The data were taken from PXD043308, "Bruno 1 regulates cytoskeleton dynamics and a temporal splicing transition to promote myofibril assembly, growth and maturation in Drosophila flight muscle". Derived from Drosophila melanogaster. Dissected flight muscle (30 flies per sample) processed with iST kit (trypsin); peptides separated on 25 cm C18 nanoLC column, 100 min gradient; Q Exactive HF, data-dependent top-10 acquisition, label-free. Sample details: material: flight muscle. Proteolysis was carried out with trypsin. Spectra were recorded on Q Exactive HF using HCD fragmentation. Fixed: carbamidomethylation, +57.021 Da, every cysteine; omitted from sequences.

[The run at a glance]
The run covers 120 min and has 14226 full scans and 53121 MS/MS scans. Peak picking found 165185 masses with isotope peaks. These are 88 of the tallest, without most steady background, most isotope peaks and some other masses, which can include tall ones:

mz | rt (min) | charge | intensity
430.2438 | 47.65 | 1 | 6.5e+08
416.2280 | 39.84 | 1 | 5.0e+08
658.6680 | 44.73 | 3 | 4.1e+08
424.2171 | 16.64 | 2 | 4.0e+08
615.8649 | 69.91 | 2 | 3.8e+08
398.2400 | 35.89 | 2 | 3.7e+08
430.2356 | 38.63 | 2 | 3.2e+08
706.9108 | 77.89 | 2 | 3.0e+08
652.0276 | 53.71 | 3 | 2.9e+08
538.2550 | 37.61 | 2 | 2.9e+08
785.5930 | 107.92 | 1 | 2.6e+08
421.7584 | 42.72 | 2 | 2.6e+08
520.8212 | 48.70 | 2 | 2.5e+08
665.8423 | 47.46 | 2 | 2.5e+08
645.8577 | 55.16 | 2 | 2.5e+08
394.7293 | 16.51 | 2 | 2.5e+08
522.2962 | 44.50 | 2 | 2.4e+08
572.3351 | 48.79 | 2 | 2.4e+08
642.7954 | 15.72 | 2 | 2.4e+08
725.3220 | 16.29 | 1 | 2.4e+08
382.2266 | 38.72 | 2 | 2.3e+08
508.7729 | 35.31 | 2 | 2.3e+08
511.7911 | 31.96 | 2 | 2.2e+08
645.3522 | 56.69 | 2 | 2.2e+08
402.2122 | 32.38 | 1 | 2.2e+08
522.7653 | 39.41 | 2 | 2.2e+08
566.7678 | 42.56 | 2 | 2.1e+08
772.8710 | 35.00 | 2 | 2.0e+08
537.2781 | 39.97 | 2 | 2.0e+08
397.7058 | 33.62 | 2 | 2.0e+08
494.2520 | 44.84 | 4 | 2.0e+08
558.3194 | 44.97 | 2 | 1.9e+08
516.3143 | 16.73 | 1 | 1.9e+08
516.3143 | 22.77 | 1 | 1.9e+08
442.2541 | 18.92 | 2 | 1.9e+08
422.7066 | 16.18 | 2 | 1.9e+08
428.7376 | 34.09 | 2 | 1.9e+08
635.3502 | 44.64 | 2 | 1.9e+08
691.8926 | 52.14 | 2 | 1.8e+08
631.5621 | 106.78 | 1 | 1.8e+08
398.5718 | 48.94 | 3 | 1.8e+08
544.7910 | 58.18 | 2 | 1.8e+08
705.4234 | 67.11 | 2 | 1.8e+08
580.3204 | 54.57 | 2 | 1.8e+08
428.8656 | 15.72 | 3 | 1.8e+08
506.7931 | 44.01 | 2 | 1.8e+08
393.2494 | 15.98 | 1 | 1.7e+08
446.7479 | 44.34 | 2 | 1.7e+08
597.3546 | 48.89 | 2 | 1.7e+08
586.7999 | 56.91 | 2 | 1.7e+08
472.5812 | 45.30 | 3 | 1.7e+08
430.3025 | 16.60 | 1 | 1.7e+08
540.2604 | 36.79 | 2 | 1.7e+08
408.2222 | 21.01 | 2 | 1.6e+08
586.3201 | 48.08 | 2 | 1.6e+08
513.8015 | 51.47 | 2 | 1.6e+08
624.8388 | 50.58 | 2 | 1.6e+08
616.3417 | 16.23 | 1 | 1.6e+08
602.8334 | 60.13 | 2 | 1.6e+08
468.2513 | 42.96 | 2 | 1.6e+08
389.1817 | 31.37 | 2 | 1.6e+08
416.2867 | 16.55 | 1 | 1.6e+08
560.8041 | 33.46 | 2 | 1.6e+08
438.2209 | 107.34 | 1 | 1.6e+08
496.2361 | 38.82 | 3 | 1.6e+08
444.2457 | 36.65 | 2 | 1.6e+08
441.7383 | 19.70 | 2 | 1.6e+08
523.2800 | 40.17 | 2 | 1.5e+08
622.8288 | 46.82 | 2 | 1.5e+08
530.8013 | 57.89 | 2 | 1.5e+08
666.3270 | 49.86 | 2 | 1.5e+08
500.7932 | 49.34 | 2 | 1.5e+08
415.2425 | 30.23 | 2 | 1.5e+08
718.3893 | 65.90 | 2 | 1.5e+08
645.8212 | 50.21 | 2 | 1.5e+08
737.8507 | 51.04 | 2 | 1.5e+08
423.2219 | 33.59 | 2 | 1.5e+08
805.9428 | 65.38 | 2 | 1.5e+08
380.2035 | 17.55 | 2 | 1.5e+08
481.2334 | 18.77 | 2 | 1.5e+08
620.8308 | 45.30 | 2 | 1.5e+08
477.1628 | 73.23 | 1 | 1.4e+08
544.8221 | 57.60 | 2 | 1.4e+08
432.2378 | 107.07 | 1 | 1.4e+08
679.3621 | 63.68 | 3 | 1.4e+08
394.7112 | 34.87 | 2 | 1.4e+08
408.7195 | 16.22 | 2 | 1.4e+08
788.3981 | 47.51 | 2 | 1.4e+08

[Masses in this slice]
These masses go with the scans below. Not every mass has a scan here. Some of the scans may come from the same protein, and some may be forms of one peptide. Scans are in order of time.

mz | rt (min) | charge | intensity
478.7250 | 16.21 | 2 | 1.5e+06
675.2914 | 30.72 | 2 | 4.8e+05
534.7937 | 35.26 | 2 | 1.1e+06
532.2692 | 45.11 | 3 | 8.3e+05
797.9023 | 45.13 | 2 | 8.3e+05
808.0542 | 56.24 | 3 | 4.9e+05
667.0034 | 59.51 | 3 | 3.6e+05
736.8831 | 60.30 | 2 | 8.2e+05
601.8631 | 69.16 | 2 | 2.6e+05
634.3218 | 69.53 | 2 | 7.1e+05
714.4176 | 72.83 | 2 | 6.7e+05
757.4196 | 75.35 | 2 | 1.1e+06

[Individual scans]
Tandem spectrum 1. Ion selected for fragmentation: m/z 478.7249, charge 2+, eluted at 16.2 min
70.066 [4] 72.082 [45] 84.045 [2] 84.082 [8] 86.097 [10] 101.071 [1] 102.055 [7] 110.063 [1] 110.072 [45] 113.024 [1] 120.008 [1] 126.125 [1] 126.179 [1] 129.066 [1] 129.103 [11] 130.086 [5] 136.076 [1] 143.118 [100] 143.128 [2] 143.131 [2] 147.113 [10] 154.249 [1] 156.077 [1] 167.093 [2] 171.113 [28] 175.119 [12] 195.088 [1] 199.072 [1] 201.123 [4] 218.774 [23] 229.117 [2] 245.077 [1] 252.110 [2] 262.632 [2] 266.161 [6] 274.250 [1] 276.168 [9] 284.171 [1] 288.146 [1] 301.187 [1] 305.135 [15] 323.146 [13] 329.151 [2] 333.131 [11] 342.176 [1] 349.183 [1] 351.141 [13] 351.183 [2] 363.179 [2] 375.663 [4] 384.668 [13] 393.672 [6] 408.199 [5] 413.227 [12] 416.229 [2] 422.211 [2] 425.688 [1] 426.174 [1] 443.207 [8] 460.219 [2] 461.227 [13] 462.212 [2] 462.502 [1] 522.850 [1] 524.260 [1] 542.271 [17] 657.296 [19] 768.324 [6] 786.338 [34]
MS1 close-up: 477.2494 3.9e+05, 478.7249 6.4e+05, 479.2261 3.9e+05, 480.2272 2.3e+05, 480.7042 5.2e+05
Possible peptides:
* AVEDEHTR (0.99)
Annotated peaks:
y1 +R: 175.119
y2 +T: 276.168
y3 +H: 413.227
y4 +E: 542.271
y5 +D: 657.296
y5^2+: 329.151
y6 +E: 786.338
y6^2+: 393.672
y7^2+ +V: 443.207
b2 +AV: 171.113
y4-H2O: 524.260
y4-H2O^2+: 262.632
y6-H2O: 768.324
y6-H2O^2+: 384.668
a2: 143.118
int. VE-CO: 201.123
int. VE: 229.117
int. ED: 245.077
imm V: 72.082
imm E-H2O: 84.045
imm E: 102.055
imm H: 110.072

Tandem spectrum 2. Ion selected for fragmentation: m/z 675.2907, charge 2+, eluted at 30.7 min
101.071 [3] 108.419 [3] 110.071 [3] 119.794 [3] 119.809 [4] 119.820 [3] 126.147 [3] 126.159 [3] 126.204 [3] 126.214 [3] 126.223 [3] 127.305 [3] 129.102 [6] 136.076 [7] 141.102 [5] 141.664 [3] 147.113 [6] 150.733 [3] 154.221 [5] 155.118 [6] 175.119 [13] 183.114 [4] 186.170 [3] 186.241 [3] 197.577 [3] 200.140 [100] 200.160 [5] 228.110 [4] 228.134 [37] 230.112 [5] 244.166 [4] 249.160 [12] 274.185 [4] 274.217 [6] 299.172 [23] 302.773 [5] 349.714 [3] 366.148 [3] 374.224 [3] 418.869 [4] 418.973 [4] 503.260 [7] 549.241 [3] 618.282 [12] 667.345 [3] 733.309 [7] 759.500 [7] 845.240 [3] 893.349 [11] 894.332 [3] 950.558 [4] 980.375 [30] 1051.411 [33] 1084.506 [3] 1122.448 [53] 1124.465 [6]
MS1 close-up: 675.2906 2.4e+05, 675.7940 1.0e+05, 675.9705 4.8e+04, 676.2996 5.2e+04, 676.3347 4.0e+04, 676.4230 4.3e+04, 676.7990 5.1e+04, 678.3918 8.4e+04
Possible peptides:
* NIAASCDDEQAR (0.99)
Annotated peaks:
y1 +R: 175.119
y4 +EQA: 503.260
y5 +D: 618.282
y6 +D: 733.309
y7 +C: 893.349
y8 +S: 980.375
y9 +A: 1051.411
y10 +A: 1122.448
b2 +NI: 228.134
b3 +A: 299.172
a2: 200.140
int. AAS: 230.112
imm Q: 101.071

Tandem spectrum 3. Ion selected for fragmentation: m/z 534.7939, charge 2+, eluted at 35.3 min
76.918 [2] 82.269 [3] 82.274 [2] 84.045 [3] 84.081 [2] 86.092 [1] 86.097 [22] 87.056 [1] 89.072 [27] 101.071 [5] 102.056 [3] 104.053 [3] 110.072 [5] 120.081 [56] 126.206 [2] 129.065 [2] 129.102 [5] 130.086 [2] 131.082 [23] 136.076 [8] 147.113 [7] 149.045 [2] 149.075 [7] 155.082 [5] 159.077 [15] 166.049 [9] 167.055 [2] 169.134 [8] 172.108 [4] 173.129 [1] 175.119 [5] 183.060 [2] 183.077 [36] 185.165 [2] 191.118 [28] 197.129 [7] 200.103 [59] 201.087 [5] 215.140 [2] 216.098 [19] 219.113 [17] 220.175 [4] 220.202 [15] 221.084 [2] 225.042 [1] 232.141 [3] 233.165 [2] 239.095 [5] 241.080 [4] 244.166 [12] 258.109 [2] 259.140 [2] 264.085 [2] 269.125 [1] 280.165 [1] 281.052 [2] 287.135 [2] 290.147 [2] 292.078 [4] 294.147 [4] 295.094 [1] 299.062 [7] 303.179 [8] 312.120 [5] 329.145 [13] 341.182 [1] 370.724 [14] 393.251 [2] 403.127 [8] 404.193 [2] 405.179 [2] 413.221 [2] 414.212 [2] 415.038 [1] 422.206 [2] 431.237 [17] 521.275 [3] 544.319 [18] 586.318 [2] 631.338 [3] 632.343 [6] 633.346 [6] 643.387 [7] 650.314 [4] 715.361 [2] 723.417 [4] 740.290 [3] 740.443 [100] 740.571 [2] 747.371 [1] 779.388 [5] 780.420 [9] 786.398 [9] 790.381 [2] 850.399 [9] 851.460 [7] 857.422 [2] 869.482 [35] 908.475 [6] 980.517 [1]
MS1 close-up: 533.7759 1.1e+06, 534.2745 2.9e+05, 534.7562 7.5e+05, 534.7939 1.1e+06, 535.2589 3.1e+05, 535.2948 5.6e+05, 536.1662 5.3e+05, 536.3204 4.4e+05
Possible peptides:
* AQEPVIQAGR (0.99)
Annotated peaks:
y1 +R: 175.119
y2 +G: 232.141
y3 +A: 303.179
y4 +Q: 431.237
y5 +I: 544.319
y6 +V: 643.387
y7 +P: 740.443
y7^2+: 370.724
y8 +E: 869.482
b2 +AQ: 200.103
b3 +E: 329.145
y4-NH3: 414.212
y7-NH3: 723.417
y9-NH3: 980.517
b2-NH3: 183.077
b3-NH3: 312.120
a2: 172.108
int. AG: 129.065
int. PV-CO: 169.134
int. PV: 197.129
int. QE: 258.109
imm E-H2O: 84.045
imm L/I: 86.097
imm Q: 101.071
imm E: 102.056
Likely interfering peptide: FAAEEVQM(+15.99)K (2+, m/z 534.76): y1 147.113, b2 219.113, b3 290.147, y2 294.147, y3 422.206, y4 521.275, y5 650.314, y7 850.399

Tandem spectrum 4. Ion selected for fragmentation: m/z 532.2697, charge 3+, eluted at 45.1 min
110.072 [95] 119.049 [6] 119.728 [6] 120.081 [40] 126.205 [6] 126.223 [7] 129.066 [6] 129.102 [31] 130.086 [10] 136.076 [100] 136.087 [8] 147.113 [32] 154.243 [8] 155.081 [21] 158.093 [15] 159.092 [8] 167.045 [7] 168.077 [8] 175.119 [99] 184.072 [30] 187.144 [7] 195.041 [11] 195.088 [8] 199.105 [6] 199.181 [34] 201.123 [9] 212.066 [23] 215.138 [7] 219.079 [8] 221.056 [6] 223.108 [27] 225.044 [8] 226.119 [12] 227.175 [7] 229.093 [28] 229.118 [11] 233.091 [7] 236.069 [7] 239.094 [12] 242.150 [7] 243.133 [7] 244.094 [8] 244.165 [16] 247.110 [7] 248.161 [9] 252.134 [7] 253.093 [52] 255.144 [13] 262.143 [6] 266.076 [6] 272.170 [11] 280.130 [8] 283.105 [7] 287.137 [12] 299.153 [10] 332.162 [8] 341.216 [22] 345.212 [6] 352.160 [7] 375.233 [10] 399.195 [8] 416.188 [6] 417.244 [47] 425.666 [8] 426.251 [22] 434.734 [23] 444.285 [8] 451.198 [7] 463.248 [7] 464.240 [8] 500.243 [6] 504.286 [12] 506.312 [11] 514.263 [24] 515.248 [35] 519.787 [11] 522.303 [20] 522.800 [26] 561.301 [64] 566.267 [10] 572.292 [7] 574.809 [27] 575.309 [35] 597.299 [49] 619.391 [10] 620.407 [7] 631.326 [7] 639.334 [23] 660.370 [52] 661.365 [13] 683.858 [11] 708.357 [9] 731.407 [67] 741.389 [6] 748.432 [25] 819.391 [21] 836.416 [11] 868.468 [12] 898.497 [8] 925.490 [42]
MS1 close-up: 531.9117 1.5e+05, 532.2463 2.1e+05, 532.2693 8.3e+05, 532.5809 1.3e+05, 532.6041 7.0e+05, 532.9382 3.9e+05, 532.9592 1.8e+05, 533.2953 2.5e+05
Possible peptides:
* NNAEQLGHAVGEISR (0.99)
Annotated peaks:
y1 +R: 175.119
y3 +IS: 375.233
y4 +E: 504.286
y5 +G: 561.301
y6 +V: 660.370
y7 +A: 731.407
y8 +H: 868.468
y8^2+: 434.734
y9 +G: 925.490
y9^2+: 463.248
y10^2+ +L: 519.787
y13^2+ +AEQ: 683.858
b2 +NN: 229.093
y1-NH3: 158.093
y11-H2O^2+: 574.809
y11-NH3^2+: 575.309
y12-H2O^2+: 639.334
b2-NH3: 212.066
b3-NH3: 283.105
imm H: 110.072

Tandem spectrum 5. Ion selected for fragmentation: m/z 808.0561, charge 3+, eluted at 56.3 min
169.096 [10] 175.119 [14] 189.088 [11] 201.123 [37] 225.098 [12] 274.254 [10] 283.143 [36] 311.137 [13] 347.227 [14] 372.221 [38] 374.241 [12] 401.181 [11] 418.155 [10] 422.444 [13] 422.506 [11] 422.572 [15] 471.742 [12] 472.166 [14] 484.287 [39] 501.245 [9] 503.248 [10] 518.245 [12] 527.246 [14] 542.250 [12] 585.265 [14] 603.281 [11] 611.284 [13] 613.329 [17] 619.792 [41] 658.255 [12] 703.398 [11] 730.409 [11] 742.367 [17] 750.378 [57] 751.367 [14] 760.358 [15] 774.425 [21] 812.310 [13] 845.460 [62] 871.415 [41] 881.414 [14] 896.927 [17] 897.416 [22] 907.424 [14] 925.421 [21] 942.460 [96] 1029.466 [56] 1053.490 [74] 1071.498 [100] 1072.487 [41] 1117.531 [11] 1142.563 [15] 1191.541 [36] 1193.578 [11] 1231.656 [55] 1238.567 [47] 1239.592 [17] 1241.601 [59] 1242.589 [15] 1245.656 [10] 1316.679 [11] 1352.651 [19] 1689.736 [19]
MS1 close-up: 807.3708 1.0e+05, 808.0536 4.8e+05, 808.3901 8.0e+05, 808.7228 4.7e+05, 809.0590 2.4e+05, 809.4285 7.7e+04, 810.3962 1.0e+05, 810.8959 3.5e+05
Possible peptides:
* STDNLVHSAQQGLEAEEEHSLK (0.99)
Annotated peaks:
y3 +SLK: 347.227
y4 +H: 484.287
y5 +E: 613.329
y6 +E: 742.367
y7 +E: 871.415
y8 +A: 942.460
y9 +E: 1071.498
y11 +GL: 1241.601
y16^2+: 896.927
y20^2+: 1117.531
b2 +ST: 189.088
b4 +DN: 418.155
b9: 925.421
b10 +Q: 1053.490
b10^2+: 527.246
b12 +QG: 1238.567
b12^2+: 619.792
y12-NH3: 1352.651
b9-H2O: 907.424
b10-H2O^2+: 518.245
b12-NH3^2+: 611.284
b19-H2O^2+: 1029.466
int. SL: 201.123
int. HS: 225.098

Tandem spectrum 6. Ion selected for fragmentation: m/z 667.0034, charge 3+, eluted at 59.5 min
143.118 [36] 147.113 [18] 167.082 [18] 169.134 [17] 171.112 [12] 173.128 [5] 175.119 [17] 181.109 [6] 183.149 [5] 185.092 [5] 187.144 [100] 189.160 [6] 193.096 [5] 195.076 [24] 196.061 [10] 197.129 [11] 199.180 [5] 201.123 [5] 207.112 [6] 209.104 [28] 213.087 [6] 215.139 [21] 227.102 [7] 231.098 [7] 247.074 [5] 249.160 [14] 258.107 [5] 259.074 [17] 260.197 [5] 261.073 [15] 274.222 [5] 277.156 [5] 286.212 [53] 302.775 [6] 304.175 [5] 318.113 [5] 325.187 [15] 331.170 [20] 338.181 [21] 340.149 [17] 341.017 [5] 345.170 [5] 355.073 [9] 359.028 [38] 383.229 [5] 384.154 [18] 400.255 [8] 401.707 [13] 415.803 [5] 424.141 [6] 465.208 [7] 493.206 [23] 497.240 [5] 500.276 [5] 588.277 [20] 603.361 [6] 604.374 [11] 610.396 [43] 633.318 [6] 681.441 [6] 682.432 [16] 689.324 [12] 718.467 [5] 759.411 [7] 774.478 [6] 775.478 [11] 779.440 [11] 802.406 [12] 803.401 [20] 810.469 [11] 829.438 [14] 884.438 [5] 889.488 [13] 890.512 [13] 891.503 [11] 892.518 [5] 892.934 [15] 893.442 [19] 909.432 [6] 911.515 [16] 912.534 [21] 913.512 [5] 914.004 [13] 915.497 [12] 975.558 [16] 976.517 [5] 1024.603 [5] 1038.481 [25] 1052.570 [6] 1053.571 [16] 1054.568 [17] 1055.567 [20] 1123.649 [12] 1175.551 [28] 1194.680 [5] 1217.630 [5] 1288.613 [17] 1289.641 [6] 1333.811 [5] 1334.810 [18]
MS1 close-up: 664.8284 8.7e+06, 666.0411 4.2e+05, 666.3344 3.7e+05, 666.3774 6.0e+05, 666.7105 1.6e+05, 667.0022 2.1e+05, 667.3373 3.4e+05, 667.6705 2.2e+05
Possible peptides:
* TLGYYILHNQDTLEYR (0.90)
Annotated peaks:
y1 +R: 175.119
y2 +Y: 338.181
y8: 1038.481
y9 +H: 1175.551
y9^2+: 588.277
y10 +L: 1288.613
y14^2+: 892.934
y15^3+ +L: 633.318
b2 +TL: 215.139
b2-H2O: 197.129
a2: 187.144
int. GYY: 384.154
int. LGYY: 497.240
y14^2+ M+1: 893.442

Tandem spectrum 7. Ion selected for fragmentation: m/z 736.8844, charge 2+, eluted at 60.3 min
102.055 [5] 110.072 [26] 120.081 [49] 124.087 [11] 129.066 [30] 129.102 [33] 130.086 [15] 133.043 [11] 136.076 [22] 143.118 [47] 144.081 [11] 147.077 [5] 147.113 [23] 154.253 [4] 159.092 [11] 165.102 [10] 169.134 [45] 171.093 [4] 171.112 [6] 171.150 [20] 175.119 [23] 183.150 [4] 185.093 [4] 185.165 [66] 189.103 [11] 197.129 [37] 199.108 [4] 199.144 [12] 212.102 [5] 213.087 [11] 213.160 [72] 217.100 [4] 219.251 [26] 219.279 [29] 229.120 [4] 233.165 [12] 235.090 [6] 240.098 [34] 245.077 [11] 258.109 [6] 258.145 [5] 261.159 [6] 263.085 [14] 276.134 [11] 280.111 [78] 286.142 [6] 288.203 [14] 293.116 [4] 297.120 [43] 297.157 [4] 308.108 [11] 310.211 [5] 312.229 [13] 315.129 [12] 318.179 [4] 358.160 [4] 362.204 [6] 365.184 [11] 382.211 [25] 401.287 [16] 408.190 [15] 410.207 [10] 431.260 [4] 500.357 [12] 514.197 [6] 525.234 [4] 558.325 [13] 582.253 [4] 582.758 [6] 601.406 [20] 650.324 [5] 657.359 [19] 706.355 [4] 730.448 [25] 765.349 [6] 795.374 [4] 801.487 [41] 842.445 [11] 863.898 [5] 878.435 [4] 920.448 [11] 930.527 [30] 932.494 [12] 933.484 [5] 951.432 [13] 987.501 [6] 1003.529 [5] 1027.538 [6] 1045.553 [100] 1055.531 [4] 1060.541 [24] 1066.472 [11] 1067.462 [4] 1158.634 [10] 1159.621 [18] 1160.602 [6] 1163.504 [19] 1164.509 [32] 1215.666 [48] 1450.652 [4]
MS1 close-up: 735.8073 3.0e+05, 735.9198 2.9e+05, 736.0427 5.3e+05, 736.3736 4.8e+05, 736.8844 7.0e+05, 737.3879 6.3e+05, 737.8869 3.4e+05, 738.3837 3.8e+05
Possible peptides:
* EQGIDEAETVLLR (0.99)
Annotated peaks:
y1 +R: 175.119
y2 +L: 288.203
y3 +L: 401.287
y4 +V: 500.357
y5 +T: 601.406
y6 +E: 730.448
y7 +A: 801.487
y8 +E: 930.527
y9 +D: 1045.553
y10 +I: 1158.634
y11 +G: 1215.666
b2 +EQ: 258.109
b3 +G: 315.129
y9-H2O: 1027.538
b2-H2O: 240.098
b3-H2O: 297.120
b4-H2O: 410.207
b5-H2O: 525.234
a1: 102.055
int. GID: 286.142
int. IDE: 358.160
Likely interfering peptide: CFPDWDEICTK (2+, m/z 735.81): y1 147.113, b2 308.108, y3 408.190, y5 650.324, y6 765.349, y7 951.432, y9 1163.504

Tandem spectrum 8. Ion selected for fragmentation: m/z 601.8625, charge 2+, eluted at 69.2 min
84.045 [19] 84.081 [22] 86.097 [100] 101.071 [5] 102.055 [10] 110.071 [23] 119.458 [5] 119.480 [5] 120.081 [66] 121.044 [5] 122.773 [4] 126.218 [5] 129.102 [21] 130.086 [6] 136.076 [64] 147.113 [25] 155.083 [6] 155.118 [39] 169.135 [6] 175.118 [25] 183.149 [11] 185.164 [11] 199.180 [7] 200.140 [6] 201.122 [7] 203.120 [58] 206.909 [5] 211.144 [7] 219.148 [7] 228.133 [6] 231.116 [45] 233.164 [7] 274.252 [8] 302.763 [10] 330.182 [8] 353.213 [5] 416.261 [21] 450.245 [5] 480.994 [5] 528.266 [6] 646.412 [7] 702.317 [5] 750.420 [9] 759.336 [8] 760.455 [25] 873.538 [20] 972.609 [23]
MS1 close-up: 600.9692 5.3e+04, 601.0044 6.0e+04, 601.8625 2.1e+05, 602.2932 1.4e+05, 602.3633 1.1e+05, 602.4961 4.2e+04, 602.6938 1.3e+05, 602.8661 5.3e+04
Possible peptides:
* VMVLNVSSLLK (0.99)
Annotated peaks:
y1 +K: 147.113
y6: 646.412
y7 +N: 760.455
y8 +L: 873.538
y9 +V: 972.609
b2 +VM: 231.116
b3 +V: 330.182
y1-H2O: 129.102
y1-NH3: 130.086
a2: 203.120
imm K-NH3: 84.081
imm L/I: 86.097

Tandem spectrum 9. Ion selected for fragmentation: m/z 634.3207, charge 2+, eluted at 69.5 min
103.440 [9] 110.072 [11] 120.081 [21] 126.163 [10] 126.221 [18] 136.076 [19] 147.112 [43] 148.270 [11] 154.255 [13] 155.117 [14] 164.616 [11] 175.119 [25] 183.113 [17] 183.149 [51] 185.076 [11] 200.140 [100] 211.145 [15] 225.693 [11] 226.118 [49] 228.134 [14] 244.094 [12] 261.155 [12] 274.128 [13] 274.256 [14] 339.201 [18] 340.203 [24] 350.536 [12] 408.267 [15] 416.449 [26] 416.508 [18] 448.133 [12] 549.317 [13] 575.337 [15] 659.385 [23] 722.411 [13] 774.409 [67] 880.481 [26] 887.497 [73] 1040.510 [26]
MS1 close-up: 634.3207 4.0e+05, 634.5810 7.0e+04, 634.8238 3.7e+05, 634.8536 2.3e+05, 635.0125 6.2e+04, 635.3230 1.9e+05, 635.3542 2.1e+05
Possible peptides:
* NLCSAFSDLLK (0.99)
Annotated peaks:
y1 +K: 147.112
y5: 575.337
y6 +F: 722.411
y8 +SA: 880.481
y9 +C: 1040.510
b2 +NL: 228.134
a2: 200.140
imm F: 120.081

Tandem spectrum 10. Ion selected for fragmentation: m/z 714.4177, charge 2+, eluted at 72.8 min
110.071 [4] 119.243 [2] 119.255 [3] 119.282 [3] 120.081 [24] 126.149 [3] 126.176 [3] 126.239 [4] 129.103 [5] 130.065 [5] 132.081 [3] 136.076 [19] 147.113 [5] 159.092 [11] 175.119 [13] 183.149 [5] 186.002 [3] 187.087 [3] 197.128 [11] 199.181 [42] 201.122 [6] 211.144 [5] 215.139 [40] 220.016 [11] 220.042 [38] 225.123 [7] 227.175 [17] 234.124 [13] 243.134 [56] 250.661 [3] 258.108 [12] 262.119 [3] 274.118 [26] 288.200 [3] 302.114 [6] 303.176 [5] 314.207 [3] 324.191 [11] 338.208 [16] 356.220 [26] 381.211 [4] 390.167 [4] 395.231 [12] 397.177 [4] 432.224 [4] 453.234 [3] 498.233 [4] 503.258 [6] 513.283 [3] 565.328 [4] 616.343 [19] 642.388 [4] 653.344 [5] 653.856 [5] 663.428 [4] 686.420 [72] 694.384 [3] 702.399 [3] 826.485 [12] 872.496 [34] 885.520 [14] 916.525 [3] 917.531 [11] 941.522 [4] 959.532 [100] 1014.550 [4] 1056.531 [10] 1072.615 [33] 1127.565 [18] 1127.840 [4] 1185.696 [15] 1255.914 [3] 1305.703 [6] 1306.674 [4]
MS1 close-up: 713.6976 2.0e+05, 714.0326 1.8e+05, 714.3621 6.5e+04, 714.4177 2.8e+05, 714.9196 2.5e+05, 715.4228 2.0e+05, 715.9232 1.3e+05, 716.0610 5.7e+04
Possible peptides:
* EILISWPLTTVR (0.99)
Annotated peaks:
y1 +R: 175.119
y6: 686.420
y7 +W: 872.496
y8 +S: 959.532
y9 +I: 1072.615
y10 +L: 1185.696
b2 +EI: 243.134
b3 +L: 356.220
y8-H2O: 941.522
b2-H2O: 225.123
b3-H2O: 338.208
a2: 215.139
int. PL-CO: 183.149
int. IL-CO: 199.181
int. IS: 201.122
int. PL: 211.144
int. IL: 227.175
int. SW: 274.118
int. LIS: 314.207
imm W: 159.092

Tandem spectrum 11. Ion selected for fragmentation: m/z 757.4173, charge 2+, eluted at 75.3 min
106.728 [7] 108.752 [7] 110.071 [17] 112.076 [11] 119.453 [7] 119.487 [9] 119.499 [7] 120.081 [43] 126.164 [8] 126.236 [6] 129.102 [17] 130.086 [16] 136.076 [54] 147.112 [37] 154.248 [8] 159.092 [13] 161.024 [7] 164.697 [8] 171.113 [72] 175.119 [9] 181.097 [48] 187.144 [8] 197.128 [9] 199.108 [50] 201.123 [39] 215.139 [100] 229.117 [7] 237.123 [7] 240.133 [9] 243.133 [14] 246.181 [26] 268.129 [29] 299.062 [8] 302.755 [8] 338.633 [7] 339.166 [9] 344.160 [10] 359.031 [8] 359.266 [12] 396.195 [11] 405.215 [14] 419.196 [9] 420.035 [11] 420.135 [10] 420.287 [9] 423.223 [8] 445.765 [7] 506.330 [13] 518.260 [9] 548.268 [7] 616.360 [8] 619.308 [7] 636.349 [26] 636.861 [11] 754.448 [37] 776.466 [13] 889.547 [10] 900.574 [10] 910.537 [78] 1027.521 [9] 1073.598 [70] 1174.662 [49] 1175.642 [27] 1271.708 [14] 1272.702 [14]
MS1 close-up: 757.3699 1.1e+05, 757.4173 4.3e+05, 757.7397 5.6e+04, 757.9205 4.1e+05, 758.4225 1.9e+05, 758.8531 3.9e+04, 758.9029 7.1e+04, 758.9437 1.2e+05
Possible peptides:
* ELPTYGVTFFLVK (0.99)
Annotated peaks:
y1 +K: 147.112
y2 +V: 246.181
y3 +L: 359.266
y4 +F: 506.330
y6 +TF: 754.448
y8 +GV: 910.537
y9 +Y: 1073.598
y10 +T: 1174.662
y11 +P: 1271.708
y11^2+: 636.349
b2 +EL: 243.133
y1-H2O: 129.102
y1-NH3: 130.086
b4-H2O: 423.223
a2: 215.139
int. PT-CO: 171.113
int. PT-H2O: 181.097
int. PT: 199.108
int. VT: 201.123
int. GVTF: 405.215
int. PTYGV: 518.260
int. PTYGVT: 619.308
imm F: 120.081
imm Y: 136.076
y11 M+1: 1272.702

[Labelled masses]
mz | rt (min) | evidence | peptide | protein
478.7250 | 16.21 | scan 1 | AVEDEHTR | rhea
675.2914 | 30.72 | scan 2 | NIAASCDDEQAR | rhea
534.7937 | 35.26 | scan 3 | AQEPVIQAGR | rhea
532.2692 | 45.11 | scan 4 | NNAEQLGHAVGEISR | rhea
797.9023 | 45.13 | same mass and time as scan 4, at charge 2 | NNAEQLGHAVGEISR | rhea
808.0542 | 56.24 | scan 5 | STDNLVHSAQQGLEAEEEHSLK | rhea
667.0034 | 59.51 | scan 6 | TLGYYILHNQDTLEYR | rhea
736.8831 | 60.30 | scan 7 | EQGIDEAETVLLR | rhea
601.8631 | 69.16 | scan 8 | VMVLNVSSLLK | rhea
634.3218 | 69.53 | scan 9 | NLCSAFSDLLK | rhea
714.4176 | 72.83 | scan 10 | EILISWPLTTVR | rhea
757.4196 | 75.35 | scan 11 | ELPTYGVTFFLVK | rhea

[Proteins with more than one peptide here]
- Scans 1, 2, 3, 4, 5, 6, 7, 8, 9, 10 and 11: 11 peptides of Rhea, isoform B (rhea, Q9VSL8). These scans cover residues 69-84, 190-202, 313-325, 355-366, 630-640, 706-717, 1602-1611, 1729-1743, 2129-2139, 2143-2150 and 2473-2494 of its 2836 residues.